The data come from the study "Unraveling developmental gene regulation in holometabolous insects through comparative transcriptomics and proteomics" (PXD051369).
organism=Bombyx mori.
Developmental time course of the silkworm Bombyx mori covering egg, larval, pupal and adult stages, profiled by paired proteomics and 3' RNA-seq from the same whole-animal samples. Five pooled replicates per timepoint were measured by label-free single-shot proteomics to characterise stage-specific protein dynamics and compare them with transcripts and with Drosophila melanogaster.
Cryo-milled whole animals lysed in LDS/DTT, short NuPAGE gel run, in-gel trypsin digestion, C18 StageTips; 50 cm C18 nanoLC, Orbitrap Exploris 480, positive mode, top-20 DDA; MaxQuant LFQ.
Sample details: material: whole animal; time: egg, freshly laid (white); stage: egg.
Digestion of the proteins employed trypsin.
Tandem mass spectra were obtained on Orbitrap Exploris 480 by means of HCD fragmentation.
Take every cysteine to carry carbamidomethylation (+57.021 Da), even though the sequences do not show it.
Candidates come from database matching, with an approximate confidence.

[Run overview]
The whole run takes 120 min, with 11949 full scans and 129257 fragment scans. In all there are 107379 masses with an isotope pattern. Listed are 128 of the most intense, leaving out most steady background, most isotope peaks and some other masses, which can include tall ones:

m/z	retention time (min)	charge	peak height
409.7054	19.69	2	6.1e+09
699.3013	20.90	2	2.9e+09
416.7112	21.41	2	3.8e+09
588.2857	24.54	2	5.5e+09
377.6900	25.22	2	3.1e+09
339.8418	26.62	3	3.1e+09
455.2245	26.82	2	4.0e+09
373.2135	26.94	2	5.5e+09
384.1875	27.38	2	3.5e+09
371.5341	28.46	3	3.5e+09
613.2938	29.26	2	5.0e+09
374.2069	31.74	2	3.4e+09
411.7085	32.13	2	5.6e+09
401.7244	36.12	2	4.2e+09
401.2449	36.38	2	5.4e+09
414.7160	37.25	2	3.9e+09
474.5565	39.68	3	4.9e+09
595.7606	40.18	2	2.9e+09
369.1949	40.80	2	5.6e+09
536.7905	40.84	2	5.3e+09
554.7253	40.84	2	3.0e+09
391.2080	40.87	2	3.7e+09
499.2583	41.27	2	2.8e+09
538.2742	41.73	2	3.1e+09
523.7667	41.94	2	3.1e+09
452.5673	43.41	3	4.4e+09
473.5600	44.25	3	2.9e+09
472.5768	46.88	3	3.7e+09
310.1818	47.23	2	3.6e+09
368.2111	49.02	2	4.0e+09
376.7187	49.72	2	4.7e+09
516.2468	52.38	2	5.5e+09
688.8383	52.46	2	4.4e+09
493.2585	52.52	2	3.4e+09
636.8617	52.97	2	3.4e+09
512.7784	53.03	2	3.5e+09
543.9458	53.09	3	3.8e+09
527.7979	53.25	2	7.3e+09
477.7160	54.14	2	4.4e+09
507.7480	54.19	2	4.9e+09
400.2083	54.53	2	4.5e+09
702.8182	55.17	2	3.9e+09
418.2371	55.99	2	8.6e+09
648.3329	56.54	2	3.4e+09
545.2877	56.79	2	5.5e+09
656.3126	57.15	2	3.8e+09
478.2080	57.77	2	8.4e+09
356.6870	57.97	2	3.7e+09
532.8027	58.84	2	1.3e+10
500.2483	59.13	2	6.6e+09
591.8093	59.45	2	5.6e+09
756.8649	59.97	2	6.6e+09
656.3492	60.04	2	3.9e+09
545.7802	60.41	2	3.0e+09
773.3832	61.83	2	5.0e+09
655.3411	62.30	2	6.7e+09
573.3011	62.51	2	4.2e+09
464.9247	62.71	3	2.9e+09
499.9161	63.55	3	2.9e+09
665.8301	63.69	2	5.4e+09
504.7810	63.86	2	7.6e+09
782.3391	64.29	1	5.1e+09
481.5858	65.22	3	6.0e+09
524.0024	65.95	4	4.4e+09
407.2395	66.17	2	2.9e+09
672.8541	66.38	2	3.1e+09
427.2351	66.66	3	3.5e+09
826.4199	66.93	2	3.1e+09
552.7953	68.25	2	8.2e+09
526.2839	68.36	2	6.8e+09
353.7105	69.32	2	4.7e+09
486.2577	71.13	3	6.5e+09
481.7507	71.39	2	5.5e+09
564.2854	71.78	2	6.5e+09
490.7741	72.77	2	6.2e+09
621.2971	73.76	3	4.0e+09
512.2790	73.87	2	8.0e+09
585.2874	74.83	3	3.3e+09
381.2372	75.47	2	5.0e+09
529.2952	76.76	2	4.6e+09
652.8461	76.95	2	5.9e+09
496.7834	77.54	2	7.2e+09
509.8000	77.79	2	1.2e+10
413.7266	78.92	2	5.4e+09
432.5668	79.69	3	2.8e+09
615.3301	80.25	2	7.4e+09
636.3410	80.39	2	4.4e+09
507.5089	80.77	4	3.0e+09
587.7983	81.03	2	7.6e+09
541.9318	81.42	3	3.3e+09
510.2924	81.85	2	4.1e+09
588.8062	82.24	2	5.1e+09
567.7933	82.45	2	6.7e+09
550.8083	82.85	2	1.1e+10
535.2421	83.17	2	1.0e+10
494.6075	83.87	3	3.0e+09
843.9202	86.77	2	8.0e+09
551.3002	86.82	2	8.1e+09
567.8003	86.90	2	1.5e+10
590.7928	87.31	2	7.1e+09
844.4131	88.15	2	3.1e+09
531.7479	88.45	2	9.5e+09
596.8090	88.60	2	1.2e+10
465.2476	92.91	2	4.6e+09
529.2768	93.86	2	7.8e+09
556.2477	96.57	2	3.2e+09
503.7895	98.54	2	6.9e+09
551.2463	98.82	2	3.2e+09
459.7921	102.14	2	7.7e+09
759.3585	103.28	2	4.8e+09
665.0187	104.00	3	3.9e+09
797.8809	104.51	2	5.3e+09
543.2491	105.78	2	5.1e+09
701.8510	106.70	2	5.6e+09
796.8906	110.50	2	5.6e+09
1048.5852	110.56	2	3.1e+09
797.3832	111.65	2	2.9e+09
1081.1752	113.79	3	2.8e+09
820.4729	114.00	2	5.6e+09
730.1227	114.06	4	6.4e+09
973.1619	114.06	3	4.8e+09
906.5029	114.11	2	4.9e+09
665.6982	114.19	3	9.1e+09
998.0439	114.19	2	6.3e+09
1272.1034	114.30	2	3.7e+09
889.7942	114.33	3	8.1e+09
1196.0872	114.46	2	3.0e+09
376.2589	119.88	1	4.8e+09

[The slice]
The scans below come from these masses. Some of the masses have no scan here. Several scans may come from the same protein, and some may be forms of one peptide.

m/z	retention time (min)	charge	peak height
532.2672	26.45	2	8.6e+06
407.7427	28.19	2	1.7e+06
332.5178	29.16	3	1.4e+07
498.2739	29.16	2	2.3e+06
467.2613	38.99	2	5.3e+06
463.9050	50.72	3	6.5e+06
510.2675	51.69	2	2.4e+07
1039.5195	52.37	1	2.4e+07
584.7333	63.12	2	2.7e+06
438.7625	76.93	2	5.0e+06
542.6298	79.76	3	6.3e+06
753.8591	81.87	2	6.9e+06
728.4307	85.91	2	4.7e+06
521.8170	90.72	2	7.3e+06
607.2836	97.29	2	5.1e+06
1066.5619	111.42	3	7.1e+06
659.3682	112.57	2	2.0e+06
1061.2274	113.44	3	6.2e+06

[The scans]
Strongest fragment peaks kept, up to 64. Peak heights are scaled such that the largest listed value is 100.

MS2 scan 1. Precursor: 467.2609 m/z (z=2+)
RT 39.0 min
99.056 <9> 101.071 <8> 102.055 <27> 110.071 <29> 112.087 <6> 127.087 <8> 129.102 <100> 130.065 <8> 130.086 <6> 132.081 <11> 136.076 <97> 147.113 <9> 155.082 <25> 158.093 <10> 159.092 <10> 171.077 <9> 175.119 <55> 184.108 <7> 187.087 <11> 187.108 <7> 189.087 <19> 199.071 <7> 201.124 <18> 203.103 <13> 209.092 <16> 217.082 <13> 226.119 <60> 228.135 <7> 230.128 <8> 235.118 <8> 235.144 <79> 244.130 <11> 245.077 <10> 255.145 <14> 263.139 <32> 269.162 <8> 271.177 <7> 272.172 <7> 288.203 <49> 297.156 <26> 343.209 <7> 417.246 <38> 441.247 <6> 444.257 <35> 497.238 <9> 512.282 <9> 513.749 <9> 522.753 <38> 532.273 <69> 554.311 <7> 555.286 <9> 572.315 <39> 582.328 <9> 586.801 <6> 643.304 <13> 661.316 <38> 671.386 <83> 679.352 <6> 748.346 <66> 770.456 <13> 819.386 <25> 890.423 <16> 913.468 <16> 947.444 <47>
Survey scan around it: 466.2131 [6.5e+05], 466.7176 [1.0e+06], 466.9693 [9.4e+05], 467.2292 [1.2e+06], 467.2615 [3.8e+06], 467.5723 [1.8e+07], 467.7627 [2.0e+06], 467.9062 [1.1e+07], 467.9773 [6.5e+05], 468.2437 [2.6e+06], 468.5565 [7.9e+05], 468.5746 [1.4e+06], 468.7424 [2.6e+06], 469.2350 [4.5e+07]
Peaks accounted for:
136.076 immonium Y
671.386 y6+
235.144 a2+
175.119 y1+
572.315 y5+
444.257 y4+
263.139 b2+
255.145 y2-NH3+
770.456 y7+
158.093 y1-NH3+
555.286 y5-NH3+
101.071 immonium Q
272.172 y2+
343.209 y3+
112.087 immonium R-NH3
Peptide candidates: {"YVVQTAPR": 0.99}
Source protein: DNA replication licensing factor MCM3 (101738840, A0A8R2AGM5)
Further peaks fit a co-eluting peptide: IDKPGAASEDELR, charge 3, m/z 467.57; its peaks: y2+ 288.203, y3+ 417.246, y4+ 532.273, b6+ 582.328, y5+ 661.316, y6+ 748.346, y7+ 819.386, y8+ 890.423, y9+ 947.444

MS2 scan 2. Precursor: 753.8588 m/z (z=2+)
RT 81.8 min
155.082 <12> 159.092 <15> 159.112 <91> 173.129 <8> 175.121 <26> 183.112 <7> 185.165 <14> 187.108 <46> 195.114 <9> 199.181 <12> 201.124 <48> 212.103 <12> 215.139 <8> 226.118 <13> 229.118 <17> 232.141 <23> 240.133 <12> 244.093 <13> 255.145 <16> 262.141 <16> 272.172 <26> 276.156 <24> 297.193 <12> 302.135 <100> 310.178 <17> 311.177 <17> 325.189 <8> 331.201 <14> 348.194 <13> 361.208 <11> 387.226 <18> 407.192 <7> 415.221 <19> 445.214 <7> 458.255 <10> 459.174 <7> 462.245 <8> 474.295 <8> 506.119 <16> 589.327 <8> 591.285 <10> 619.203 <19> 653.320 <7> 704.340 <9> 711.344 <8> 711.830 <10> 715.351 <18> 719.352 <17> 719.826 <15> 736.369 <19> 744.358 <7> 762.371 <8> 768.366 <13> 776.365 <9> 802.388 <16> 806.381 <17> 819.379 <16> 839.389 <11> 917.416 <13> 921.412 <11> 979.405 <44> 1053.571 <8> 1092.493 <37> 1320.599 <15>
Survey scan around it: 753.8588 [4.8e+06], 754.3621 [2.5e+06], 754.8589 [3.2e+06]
Peaks accounted for:
302.135 b3+
159.112 a2+
187.108 b2+
979.405 y8+
1092.493 y9+
415.221 b4+
387.226 a4+
262.141 y2+
819.379 y7+
506.119 CDDD internal
1320.599 y11+
361.208 y3+
704.340 y6+
474.295 y4+
589.327 y5+
459.174 DDDL internal
Peptide candidates: {"SVDIICDDDLVDK": 0.90}
Source protein: DNA replication licensing factor MCM3 (101738840, A0A8R2AGM5)
Further peaks fit a co-eluting peptide: QKAEVYSHVHMELISVDQDSGAEWPR, charge 4, m/z 753.61; its peaks: y1+ 175.121, y2+ 272.172, y3+ 458.255, y6+ 715.351, y7+ 802.388, y8+ 917.416

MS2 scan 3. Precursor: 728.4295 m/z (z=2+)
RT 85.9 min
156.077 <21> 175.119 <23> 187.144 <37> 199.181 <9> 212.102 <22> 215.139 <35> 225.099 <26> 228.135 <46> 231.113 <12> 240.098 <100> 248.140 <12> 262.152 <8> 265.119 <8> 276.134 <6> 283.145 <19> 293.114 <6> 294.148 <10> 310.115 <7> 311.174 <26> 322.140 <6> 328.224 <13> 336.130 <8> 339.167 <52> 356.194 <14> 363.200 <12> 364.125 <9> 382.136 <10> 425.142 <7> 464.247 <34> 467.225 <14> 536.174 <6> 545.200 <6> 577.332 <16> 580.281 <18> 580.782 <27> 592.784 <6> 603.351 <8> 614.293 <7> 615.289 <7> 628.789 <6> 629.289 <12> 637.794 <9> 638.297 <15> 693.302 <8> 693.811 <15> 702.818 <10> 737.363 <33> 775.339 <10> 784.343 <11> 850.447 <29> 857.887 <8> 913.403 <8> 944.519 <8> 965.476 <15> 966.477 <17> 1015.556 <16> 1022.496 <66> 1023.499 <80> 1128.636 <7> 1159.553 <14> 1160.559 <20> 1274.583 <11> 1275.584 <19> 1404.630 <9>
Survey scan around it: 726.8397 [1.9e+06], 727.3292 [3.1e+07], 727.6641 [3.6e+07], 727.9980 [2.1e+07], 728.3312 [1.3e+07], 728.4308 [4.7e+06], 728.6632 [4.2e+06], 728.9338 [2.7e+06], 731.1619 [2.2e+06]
Peaks accounted for:
187.144 a2+
215.139 b2+
464.247 y8-NH3++
1015.556 y9+
328.224 b3+
603.351 y5+
944.519 y8+
1128.636 y10+
Peptide candidates: {"TILIANNITQINK": 0.90}
Source protein: DNA replication licensing factor MCM3 (101738840, A0A8R2AGM5)

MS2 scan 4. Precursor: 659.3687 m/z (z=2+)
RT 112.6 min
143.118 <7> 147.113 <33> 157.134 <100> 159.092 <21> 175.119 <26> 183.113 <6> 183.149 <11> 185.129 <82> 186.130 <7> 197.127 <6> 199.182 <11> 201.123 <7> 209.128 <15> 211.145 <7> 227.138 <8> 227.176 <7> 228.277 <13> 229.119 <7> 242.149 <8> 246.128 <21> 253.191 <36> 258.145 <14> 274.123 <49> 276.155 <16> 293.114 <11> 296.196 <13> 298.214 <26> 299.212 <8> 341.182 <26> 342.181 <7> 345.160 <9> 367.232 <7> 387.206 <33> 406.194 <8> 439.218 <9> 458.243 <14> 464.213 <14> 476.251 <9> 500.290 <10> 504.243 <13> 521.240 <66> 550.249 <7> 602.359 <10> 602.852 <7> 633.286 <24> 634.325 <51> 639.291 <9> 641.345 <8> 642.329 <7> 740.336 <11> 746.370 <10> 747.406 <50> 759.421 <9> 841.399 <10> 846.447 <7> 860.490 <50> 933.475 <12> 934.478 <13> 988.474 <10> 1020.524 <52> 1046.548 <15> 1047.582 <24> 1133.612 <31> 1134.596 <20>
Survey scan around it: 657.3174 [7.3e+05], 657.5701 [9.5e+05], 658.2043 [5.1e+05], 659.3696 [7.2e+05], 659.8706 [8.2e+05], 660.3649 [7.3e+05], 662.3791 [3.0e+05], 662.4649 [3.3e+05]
Peaks accounted for:
157.134 a2+
185.129 b2+
521.240 y5+
1020.524 y9+
634.325 y6+
747.406 y7+
860.490 y8+
274.123 LC internal
147.113 y1+
387.206 ILC internal
1133.612 y10+
298.214 b3+
246.128 LC-CO internal
276.155 y2+
258.145 y2-H2O+
464.213 y4+
458.243 b4+
199.182 IL-CO internal
500.290 ILCL internal
227.176 IL internal
Peptide candidates: {"AILCLLLGGMEK": 0.99}
Source protein: DNA replication licensing factor MCM3 (101738840, A0A8R2AGM5)

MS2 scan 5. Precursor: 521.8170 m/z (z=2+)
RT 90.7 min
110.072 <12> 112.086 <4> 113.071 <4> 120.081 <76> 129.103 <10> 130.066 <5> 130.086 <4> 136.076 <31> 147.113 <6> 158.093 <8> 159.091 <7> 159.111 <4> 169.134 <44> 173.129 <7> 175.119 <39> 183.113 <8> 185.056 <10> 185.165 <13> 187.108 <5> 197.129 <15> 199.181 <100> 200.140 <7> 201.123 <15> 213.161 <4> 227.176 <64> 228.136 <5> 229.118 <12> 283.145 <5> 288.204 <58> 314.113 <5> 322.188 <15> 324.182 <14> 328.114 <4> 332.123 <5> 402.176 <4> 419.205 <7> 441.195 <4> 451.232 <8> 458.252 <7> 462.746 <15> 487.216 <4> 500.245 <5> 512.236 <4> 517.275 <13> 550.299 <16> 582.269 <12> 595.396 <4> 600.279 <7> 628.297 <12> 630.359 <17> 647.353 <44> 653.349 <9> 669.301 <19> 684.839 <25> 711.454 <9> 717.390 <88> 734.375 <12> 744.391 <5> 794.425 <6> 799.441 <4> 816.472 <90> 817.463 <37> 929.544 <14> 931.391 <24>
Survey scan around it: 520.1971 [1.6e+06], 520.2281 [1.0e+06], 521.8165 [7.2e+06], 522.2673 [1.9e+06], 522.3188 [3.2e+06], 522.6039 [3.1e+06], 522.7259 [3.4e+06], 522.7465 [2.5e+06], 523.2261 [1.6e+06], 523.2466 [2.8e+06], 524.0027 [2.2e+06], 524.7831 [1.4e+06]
Peaks accounted for:
199.181 a2+
717.390 y6+
227.176 b2+
288.204 y2+
175.119 y1+
630.359 y5+
201.123 SI internal
929.544 y8+
185.165 LV-CO internal
517.275 y4+
229.118 DL internal
183.113 SI-H2O internal
158.093 y1-NH3+
173.129 SI-CO internal
200.140 IN-CO internal
187.108 VS internal
500.245 y4-NH3+
228.136 IN internal
213.161 LV internal
159.111 VS-CO internal
112.086 immonium R-NH3
Peptide candidates: {"LLVSINDLR": 0.99}
Source protein: DNA replication licensing factor MCM3 (101738840, A0A8R2AGM5)

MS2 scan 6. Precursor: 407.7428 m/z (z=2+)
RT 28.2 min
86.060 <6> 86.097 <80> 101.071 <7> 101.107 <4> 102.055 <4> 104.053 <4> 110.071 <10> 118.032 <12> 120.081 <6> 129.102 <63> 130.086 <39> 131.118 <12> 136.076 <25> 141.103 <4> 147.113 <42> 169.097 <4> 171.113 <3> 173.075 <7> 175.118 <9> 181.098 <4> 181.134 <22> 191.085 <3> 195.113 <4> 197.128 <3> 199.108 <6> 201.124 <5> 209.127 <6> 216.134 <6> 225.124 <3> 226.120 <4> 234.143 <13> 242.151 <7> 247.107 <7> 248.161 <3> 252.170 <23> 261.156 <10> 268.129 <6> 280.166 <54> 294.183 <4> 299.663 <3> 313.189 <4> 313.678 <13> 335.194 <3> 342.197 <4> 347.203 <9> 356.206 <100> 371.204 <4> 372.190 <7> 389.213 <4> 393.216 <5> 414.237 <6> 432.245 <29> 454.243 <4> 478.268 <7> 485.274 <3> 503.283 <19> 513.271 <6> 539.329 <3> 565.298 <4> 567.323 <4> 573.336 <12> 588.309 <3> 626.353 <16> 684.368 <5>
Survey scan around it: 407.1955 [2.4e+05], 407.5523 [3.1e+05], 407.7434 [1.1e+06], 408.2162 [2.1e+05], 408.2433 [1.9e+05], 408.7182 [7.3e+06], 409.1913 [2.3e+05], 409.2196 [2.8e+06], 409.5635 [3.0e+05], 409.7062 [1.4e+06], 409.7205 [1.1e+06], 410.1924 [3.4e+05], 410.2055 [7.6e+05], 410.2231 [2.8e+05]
Peaks accounted for:
86.097 immonium L/I
129.102 y1-H2O+
147.113 y1+
130.086 y1-NH3+
573.336 y5+
261.156 y2+
242.151 b2+
372.190 y3-NH3+
101.071 immonium Q
684.368 y6-NH3+
313.189 b3+
371.204 y3-H2O+
101.107 immonium K
389.213 y3+
225.124 b2-NH3+
485.274 y4-NH3+
Peptide candidates: {"LQAIQNK": 0.98}
Source protein: Short-chain specific acyl-CoA dehydrogenase, mitochondrial (101743734, A0A8R1WHD0)

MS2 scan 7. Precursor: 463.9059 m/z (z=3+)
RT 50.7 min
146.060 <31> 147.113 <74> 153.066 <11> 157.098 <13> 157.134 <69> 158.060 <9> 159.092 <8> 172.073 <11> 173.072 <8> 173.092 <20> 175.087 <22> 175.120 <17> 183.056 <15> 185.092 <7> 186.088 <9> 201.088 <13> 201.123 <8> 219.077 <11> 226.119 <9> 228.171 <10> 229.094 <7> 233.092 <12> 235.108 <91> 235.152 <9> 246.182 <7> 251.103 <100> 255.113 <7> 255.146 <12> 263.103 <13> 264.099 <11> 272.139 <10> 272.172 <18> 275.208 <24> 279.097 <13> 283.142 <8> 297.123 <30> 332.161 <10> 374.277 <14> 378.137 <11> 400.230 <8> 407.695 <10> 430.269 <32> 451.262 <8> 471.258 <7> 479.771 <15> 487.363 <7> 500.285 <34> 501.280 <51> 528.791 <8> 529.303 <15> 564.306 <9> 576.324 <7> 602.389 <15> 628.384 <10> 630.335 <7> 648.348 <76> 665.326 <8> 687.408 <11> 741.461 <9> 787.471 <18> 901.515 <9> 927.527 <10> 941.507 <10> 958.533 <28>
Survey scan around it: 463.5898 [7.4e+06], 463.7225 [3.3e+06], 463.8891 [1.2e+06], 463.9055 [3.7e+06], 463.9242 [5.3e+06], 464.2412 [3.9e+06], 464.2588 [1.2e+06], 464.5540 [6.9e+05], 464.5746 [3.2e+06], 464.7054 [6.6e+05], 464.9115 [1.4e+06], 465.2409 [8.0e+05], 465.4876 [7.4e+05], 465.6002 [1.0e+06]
Peaks accounted for:
235.108 a2+
147.113 y1+
500.285 y5+
263.103 b2+
628.384 y6+
927.527 y9+
564.306 y11++
741.461 y7+
201.123 y2-NH3+
528.791 y10++
283.142 PNA internal
Peptide candidates: {"DFAEGELKPNAAK": 0.99}
Source protein: Short-chain specific acyl-CoA dehydrogenase, mitochondrial (101743734, A0A8R1WHD0)

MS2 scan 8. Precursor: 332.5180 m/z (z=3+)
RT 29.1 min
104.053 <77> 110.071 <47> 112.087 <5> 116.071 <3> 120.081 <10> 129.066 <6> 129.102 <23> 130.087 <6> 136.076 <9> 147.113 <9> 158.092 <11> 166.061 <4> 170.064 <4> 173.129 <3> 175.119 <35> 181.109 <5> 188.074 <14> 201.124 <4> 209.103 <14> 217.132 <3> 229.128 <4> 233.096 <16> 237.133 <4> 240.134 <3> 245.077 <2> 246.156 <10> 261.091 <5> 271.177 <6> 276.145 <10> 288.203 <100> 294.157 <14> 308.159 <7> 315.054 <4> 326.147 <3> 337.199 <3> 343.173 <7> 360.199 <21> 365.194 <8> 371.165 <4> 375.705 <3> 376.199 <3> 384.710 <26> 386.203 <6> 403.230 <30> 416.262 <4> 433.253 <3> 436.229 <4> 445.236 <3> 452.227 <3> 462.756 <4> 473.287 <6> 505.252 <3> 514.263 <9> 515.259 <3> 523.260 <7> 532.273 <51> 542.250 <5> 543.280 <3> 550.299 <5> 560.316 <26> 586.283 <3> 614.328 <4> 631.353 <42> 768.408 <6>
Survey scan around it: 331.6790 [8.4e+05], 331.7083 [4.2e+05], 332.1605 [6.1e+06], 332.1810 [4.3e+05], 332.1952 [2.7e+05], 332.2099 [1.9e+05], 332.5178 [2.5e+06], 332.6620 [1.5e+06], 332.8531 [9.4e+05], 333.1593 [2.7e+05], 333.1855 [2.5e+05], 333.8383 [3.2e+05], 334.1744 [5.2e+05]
Peaks accounted for:
110.071 immonium H
631.353 y6+
175.119 y1+
560.316 y5+
384.710 y7++
360.199 y3+
294.157 GVH internal
158.092 y1-NH3+
246.156 y2+
365.194 b4+
523.260 b6+
343.173 y3-NH3+
768.408 y7+
129.066 b2+
473.287 y4+
386.203 ASLN internal
112.087 immonium R-NH3
614.328 y6-NH3+
462.756 y9++
436.229 b5+
229.128 y2-NH3+
337.199 a4+
375.705 b8++
376.199 y7-NH3++
505.252 b6-H2O+
Peptide candidates: {"AGVHASLNAR": 0.99}
Source protein: DNA replication licensing factor MCM3 (101738840, A0A8R2AGM5)

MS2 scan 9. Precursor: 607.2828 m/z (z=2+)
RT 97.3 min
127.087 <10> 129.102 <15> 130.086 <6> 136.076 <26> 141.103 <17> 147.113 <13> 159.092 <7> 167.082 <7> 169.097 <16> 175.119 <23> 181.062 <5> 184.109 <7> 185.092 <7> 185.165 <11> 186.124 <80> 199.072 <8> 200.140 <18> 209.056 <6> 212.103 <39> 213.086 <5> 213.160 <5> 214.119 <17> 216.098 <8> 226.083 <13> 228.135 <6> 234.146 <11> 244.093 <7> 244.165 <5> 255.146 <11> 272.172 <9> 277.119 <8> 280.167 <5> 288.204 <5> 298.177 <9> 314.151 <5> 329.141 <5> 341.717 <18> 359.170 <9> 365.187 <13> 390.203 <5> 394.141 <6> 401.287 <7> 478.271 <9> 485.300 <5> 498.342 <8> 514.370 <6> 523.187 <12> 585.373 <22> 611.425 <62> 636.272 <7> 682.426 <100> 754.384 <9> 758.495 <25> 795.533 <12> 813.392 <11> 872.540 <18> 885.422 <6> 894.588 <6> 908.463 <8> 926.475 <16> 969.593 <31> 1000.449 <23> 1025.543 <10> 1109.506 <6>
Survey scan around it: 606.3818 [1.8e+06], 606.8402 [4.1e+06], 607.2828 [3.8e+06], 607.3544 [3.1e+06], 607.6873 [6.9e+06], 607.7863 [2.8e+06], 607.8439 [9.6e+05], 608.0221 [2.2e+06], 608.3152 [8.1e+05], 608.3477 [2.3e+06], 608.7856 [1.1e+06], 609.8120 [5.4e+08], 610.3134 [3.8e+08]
Peaks accounted for:
186.124 a2+
1000.449 y8+
214.119 b2+
129.102 y1-H2O+
147.113 y1+
365.187 y3+
523.187 DMFE internal
234.146 y2+
478.271 y4+
754.384 y6+
885.422 y7+
130.086 y1-NH3+
394.141 DMF internal
390.203 FEL internal
Peptide candidates: {"NVDMFELMSK": 0.99}
Source protein: DNA replication licensing factor MCM3 (101738840, A0A8R2AGM5)
Further peaks fit a co-eluting peptide: ENPNFPILIR, charge 2, m/z 606.84; its peaks: y1+ 175.119, b2+ 244.093, y2+ 288.204, y3+ 401.287, y4+ 514.370, y5+ 611.425, y6+ 758.495, y7+ 872.540, y8+ 969.593

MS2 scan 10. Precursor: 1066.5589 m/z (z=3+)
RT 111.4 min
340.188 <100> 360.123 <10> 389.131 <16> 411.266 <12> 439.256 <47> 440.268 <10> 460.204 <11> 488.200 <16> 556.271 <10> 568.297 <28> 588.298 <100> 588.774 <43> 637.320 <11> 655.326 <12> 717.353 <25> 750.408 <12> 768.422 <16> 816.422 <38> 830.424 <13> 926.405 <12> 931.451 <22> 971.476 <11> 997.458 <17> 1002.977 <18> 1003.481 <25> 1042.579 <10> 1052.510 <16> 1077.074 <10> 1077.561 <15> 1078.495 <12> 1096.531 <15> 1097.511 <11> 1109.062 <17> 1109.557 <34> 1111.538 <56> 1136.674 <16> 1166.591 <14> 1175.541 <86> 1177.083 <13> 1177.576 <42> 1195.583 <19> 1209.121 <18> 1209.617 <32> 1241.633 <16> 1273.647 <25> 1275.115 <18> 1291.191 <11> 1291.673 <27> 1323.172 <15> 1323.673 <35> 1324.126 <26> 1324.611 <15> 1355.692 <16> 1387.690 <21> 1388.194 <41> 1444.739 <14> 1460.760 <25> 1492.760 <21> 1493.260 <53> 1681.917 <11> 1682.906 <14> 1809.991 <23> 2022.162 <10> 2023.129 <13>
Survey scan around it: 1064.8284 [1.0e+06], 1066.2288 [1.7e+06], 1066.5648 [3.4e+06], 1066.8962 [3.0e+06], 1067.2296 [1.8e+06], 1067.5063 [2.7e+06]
Peaks accounted for:
340.188 PLE internal
1175.541 y10+
1111.538 y10-CH4SO+
1493.260 y26++ isotope
439.256 PLEV internal
1388.194 y24++ isotope
816.422 y7+
1323.673 y23++ isotope
1109.557 y19++ isotope
1209.617 y21++ isotope
568.297 PLEVE internal
717.353 y6+
1273.647 y22++
1460.760 y26-CH4SO++
1003.481 y17++ isotope
931.451 y8+
1387.690 y24++
1492.760 y26++
1002.977 y17++
1209.121 y21++
1109.062 y19++
1052.510 y18++
1355.692 y24-CH4SO++
1241.633 y22-CH4SO++
1323.172 y23++
1078.495 y9+
2022.162 b18+
360.123 PM[Oxidation]D internal
Peptide candidates: {"VIPLEVESILVRPTEAFQPM[Oxidation]DVEPQTSR picked at isotope +1": 0.85}
Source protein: Proteasome subunit beta (733124, Q1HPQ9)

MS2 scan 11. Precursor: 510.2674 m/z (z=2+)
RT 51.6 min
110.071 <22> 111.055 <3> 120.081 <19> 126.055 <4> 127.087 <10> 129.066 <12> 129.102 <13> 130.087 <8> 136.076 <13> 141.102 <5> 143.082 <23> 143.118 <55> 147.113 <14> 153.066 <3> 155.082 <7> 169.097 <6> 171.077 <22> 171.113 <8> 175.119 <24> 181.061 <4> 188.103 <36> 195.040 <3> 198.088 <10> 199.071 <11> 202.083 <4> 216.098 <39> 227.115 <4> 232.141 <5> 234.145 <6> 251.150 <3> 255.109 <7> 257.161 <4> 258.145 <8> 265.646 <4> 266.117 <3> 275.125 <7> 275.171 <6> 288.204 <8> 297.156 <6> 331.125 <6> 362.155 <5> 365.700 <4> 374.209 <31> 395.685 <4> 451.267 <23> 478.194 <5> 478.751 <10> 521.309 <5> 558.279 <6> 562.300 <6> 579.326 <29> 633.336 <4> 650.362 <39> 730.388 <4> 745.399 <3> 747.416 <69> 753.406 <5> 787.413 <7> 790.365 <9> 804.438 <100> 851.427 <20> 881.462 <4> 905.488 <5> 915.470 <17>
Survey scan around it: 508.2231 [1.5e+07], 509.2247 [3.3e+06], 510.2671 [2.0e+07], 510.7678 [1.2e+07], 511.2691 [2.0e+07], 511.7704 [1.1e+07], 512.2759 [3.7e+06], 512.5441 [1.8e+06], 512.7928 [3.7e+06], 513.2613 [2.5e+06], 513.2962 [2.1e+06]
Peaks accounted for:
804.438 y7+
747.416 y6+
650.362 y5+
216.098 b2+
188.103 a2+
374.209 y6++
579.326 y4+
175.119 y1+
451.267 y3+
136.076 immonium Y
199.071 b2-NH3+
198.088 b2-H2O+
127.087 GP-CO internal
288.204 y2+
787.413 y7-NH3+
155.082 GP internal
255.109 b3-H2O+
562.300 y4-NH3+
169.097 PA internal
297.156 PAQ internal
141.102 PA-CO internal
905.488 y8+
633.336 y5-NH3+
730.388 y6-NH3+
365.700 y6-NH3++
Peptide candidates: {"NTGPAQYLR": 0.99}
Source protein: Proteasome subunit beta (733124, Q1HPQ9)

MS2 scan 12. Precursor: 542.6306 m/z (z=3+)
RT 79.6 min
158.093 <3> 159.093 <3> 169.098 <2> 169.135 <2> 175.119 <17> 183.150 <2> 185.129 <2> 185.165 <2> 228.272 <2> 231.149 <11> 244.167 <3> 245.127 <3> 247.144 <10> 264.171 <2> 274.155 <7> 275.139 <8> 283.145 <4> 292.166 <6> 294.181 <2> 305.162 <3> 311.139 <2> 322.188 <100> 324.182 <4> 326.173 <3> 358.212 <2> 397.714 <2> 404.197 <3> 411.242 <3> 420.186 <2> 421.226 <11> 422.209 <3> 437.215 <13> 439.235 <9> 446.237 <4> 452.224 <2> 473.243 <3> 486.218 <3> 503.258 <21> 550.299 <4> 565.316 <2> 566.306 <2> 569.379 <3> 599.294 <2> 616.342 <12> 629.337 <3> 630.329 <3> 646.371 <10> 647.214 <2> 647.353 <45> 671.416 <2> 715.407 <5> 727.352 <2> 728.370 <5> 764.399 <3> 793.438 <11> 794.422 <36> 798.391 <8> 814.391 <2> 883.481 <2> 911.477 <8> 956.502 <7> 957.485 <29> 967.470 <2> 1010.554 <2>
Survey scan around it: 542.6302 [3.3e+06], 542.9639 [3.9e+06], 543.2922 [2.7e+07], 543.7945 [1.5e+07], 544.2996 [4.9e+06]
Peaks accounted for:
503.258 y5+
175.119 y1+
616.342 y6+
798.391 b8+
911.477 b9+
715.407 y7+
446.237 y4+
158.093 y1-NH3+
727.352 b7+
1010.554 b10+
883.481 a9+
599.294 b5+
358.212 y7++
Peptide candidates: {"YQGHIGAALVLGGVDR": 0.99}
Source protein: Proteasome subunit beta (733124, Q1HPQ9)

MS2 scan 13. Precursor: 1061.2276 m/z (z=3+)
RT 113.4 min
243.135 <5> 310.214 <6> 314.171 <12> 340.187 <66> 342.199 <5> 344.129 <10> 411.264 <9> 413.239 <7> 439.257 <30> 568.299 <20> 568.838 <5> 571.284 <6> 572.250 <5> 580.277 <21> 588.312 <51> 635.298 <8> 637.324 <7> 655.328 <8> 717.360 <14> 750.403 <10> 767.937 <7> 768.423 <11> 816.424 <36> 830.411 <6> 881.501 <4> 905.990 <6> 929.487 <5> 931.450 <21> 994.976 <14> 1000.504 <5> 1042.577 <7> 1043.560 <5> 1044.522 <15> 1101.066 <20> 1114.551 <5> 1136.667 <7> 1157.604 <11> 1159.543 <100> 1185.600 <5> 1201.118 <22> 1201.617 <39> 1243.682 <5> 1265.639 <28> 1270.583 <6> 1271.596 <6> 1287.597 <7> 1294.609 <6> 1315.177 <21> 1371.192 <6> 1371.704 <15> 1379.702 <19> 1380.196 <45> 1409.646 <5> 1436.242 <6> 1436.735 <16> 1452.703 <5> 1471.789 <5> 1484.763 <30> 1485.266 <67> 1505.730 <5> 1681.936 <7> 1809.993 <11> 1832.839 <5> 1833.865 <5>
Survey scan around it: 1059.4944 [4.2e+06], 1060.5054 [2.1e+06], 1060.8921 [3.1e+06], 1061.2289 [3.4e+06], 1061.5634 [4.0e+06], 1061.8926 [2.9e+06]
Peaks accounted for:
1159.543 y10+
1485.266 y26++ isotope
340.187 PLE internal
588.312 y5+
1380.196 y24++ isotope
1201.617 y21++ isotope
816.424 y7+
1484.763 y26++
439.257 PLEV internal
1265.639 y22++
1201.118 y21++
1315.177 y23++
580.277 y10++
931.450 y8+
1101.066 y19++
568.299 PLEVE internal
1379.702 y24++
1436.735 y25++ isotope
1044.522 y18++
1371.704 y24-NH3++ isotope
717.360 y6+
994.976 y17++
1157.604 y20++
344.129 PMD internal
635.298 y11-H2O++
655.328 PLEVES internal
1287.597 y11+
571.284 y5-NH3+
1271.596 y11-NH3+ isotope
1371.192 y24-NH3++
310.214 b3+
1270.583 y11-NH3+
1436.242 y25++
1505.730 y13+
1832.839 y16+
243.135 LE internal
Peptide candidates: {"VIPLEVESILVRPTEAFQPMDVEPQTSR picked at isotope +1": 0.99}
Source protein: Proteasome subunit beta (733124, Q1HPQ9)

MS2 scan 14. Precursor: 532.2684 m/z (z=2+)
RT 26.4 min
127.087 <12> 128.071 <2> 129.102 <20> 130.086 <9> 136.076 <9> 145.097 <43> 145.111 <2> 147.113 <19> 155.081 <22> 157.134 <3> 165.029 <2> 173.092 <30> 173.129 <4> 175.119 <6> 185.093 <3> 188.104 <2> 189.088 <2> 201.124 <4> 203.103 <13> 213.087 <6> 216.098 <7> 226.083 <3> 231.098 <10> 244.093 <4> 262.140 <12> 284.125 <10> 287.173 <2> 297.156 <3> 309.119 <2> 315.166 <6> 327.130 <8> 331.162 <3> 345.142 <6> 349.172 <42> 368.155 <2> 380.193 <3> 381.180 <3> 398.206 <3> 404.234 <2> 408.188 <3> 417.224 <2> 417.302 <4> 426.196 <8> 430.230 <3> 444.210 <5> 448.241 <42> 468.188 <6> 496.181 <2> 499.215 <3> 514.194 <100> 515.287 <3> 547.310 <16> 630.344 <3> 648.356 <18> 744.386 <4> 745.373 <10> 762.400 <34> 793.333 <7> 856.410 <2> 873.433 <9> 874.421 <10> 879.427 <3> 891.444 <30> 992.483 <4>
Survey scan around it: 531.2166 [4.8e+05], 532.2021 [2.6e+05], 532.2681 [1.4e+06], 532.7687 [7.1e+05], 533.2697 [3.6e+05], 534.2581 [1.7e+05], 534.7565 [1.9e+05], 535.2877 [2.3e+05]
Peaks accounted for:
145.097 a2+
448.241 y4+
349.172 y3+
762.400 y7+
891.444 y8+
173.092 b2+
155.081 b2-H2O+
129.102 y1-H2O+
147.113 y1+
648.356 y6+
547.310 y5+
203.103 TE-CO internal
262.140 y2+
284.125 b3-H2O+
231.098 TE internal
745.373 y7-NH3+
874.421 y8-NH3+
873.433 y8-H2O+
130.086 y1-NH3+
327.130 TEN-H2O internal
216.098 NT internal
213.087 TE-H2O internal
345.142 TEN internal
315.166 NTV internal
444.210 ENTV internal
201.124 TV internal
244.093 EN internal
992.483 y9+
744.386 y7-H2O+
173.129 TV-CO internal
226.083 EN-H2O internal
297.156 NTV-H2O internal
331.162 y3-H2O+
430.230 y4-H2O+
630.344 y6-H2O+
499.215 b5-H2O+
188.104 NT-CO internal
Peptide candidates: {"ATENTVVSDK": 0.99}
Source protein: Proteasome subunit beta (733124, Q1HPQ9)

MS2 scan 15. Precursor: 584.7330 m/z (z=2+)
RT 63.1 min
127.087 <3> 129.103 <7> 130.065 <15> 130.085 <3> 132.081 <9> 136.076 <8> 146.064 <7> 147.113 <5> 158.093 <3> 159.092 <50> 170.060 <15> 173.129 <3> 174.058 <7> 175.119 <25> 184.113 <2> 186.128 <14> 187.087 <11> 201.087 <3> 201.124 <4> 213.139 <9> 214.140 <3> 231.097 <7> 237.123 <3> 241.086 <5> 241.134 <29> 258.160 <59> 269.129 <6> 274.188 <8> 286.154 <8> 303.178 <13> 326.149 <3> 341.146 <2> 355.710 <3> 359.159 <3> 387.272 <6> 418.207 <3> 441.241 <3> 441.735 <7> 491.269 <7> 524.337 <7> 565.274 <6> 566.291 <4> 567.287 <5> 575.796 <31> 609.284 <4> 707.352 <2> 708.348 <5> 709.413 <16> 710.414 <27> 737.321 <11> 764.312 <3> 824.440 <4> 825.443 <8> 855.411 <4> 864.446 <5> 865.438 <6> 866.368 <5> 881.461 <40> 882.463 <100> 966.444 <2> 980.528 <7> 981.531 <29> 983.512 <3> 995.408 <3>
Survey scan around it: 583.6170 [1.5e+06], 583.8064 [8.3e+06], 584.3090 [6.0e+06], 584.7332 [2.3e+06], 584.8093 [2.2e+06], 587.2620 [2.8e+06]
Peaks accounted for:
175.119 y1+
303.178 y2+
737.321 y6+
286.154 y2-NH3+
146.064 a1+
174.058 b1+
565.274 y4+
866.368 y7+
995.408 y8+
418.207 y3+
158.093 y1-NH3+
Peptide candidates: {"[Acetyl]-MEEGDFDQR": 0.90}
Source protein: DNA replication licensing factor MCM3 (101738840, A0A8R2AGM5)

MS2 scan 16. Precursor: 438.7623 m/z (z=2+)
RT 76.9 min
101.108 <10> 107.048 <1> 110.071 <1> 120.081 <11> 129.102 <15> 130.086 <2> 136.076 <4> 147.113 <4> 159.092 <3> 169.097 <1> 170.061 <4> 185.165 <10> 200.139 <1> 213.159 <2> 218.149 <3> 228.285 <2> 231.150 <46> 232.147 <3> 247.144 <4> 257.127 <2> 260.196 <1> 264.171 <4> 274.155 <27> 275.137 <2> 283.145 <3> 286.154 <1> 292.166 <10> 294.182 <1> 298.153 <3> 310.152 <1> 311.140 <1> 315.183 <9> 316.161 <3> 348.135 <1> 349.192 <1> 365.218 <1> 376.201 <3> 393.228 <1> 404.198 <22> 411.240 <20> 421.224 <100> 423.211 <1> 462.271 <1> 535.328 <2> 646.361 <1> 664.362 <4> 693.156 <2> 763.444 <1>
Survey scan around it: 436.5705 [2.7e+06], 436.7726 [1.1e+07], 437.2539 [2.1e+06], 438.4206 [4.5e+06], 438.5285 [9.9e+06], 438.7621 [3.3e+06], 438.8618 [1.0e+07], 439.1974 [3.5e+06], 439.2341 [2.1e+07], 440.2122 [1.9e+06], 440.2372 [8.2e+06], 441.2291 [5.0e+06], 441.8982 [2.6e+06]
Peaks accounted for:
129.102 y1-H2O+
120.081 immonium F
101.108 immonium K
185.165 a2+
664.362 y6+
147.113 y1+
218.149 y2+
535.328 y5+
213.159 b2+
130.086 y1-NH3+
646.361 y6-H2O+
365.218 y3+
763.444 y7+
200.139 y2-H2O+
Peptide candidates: {"LVELGFAK": 0.85}
Source protein: TNase-like domain-containing protein (101741756, A0A8R1WKQ1)

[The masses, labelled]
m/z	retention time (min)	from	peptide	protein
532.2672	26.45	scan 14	ATENTVVSDK	Proteasome subunit beta (Q1HPQ9)
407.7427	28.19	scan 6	LQAIQNK	Short-chain specific acyl-CoA dehydrogenase, mitochondrial (A0A8R1WHD0)
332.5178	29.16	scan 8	AGVHASLNAR	DNA replication licensing factor MCM3 (A0A8R2AGM5)
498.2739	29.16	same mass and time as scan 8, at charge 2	AGVHASLNAR	DNA replication licensing factor MCM3 (A0A8R2AGM5)
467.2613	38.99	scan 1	YVVQTAPR	DNA replication licensing factor MCM3 (A0A8R2AGM5)
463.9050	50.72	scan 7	DFAEGELKPNAAK	Short-chain specific acyl-CoA dehydrogenase, mitochondrial (A0A8R1WHD0)
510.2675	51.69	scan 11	NTGPAQYLR	Proteasome subunit beta (Q1HPQ9)
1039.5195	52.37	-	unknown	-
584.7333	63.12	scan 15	[Acetyl]-MEEGDFDQR	DNA replication licensing factor MCM3 (A0A8R2AGM5)
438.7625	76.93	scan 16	LVELGFAK	TNase-like domain-containing protein (A0A8R1WKQ1)
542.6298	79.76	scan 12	YQGHIGAALVLGGVDR	Proteasome subunit beta (Q1HPQ9)
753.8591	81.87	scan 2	SVDIICDDDLVDK	DNA replication licensing factor MCM3 (A0A8R2AGM5)
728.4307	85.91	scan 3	TILIANNITQINK	DNA replication licensing factor MCM3 (A0A8R2AGM5)
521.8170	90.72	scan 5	LLVSINDLR	DNA replication licensing factor MCM3 (A0A8R2AGM5)
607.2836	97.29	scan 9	NVDMFELMSK	DNA replication licensing factor MCM3 (A0A8R2AGM5)
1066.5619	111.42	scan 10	VIPLEVESILVRPTEAFQPM[Oxidation]DVEPQTSR picked at isotope +1	Proteasome subunit beta (Q1HPQ9)
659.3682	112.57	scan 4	AILCLLLGGMEK	DNA replication licensing factor MCM3 (A0A8R2AGM5)
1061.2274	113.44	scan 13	VIPLEVESILVRPTEAFQPMDVEPQTSR picked at isotope +1	Proteasome subunit beta (Q1HPQ9)

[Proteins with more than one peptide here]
- Scans 1, 2, 3, 4, 5, 8, 9 and 15: 8 peptides of DNA replication licensing factor MCM3 (101738840, A0A8R2AGM5). These scans cover residues 1-9, 45-53, 214-226, 256-268, 290-299, 314-325, 355-362 and 434-443 of its 801 residues.
- Scans 6 and 7: 2 peptides of Short-chain specific acyl-CoA dehydrogenase, mitochondrial (101743734, A0A8R1WHD0). These scans cover residues 42-54 and 302-308 of its 408 residues.
- Scans 10, 11, 12, 13 and 14: 4 peptides of Proteasome subunit beta (733124, Q1HPQ9). These scans cover residues 59-68, 129-144, 219-227 and 256-283 of its 283 residues.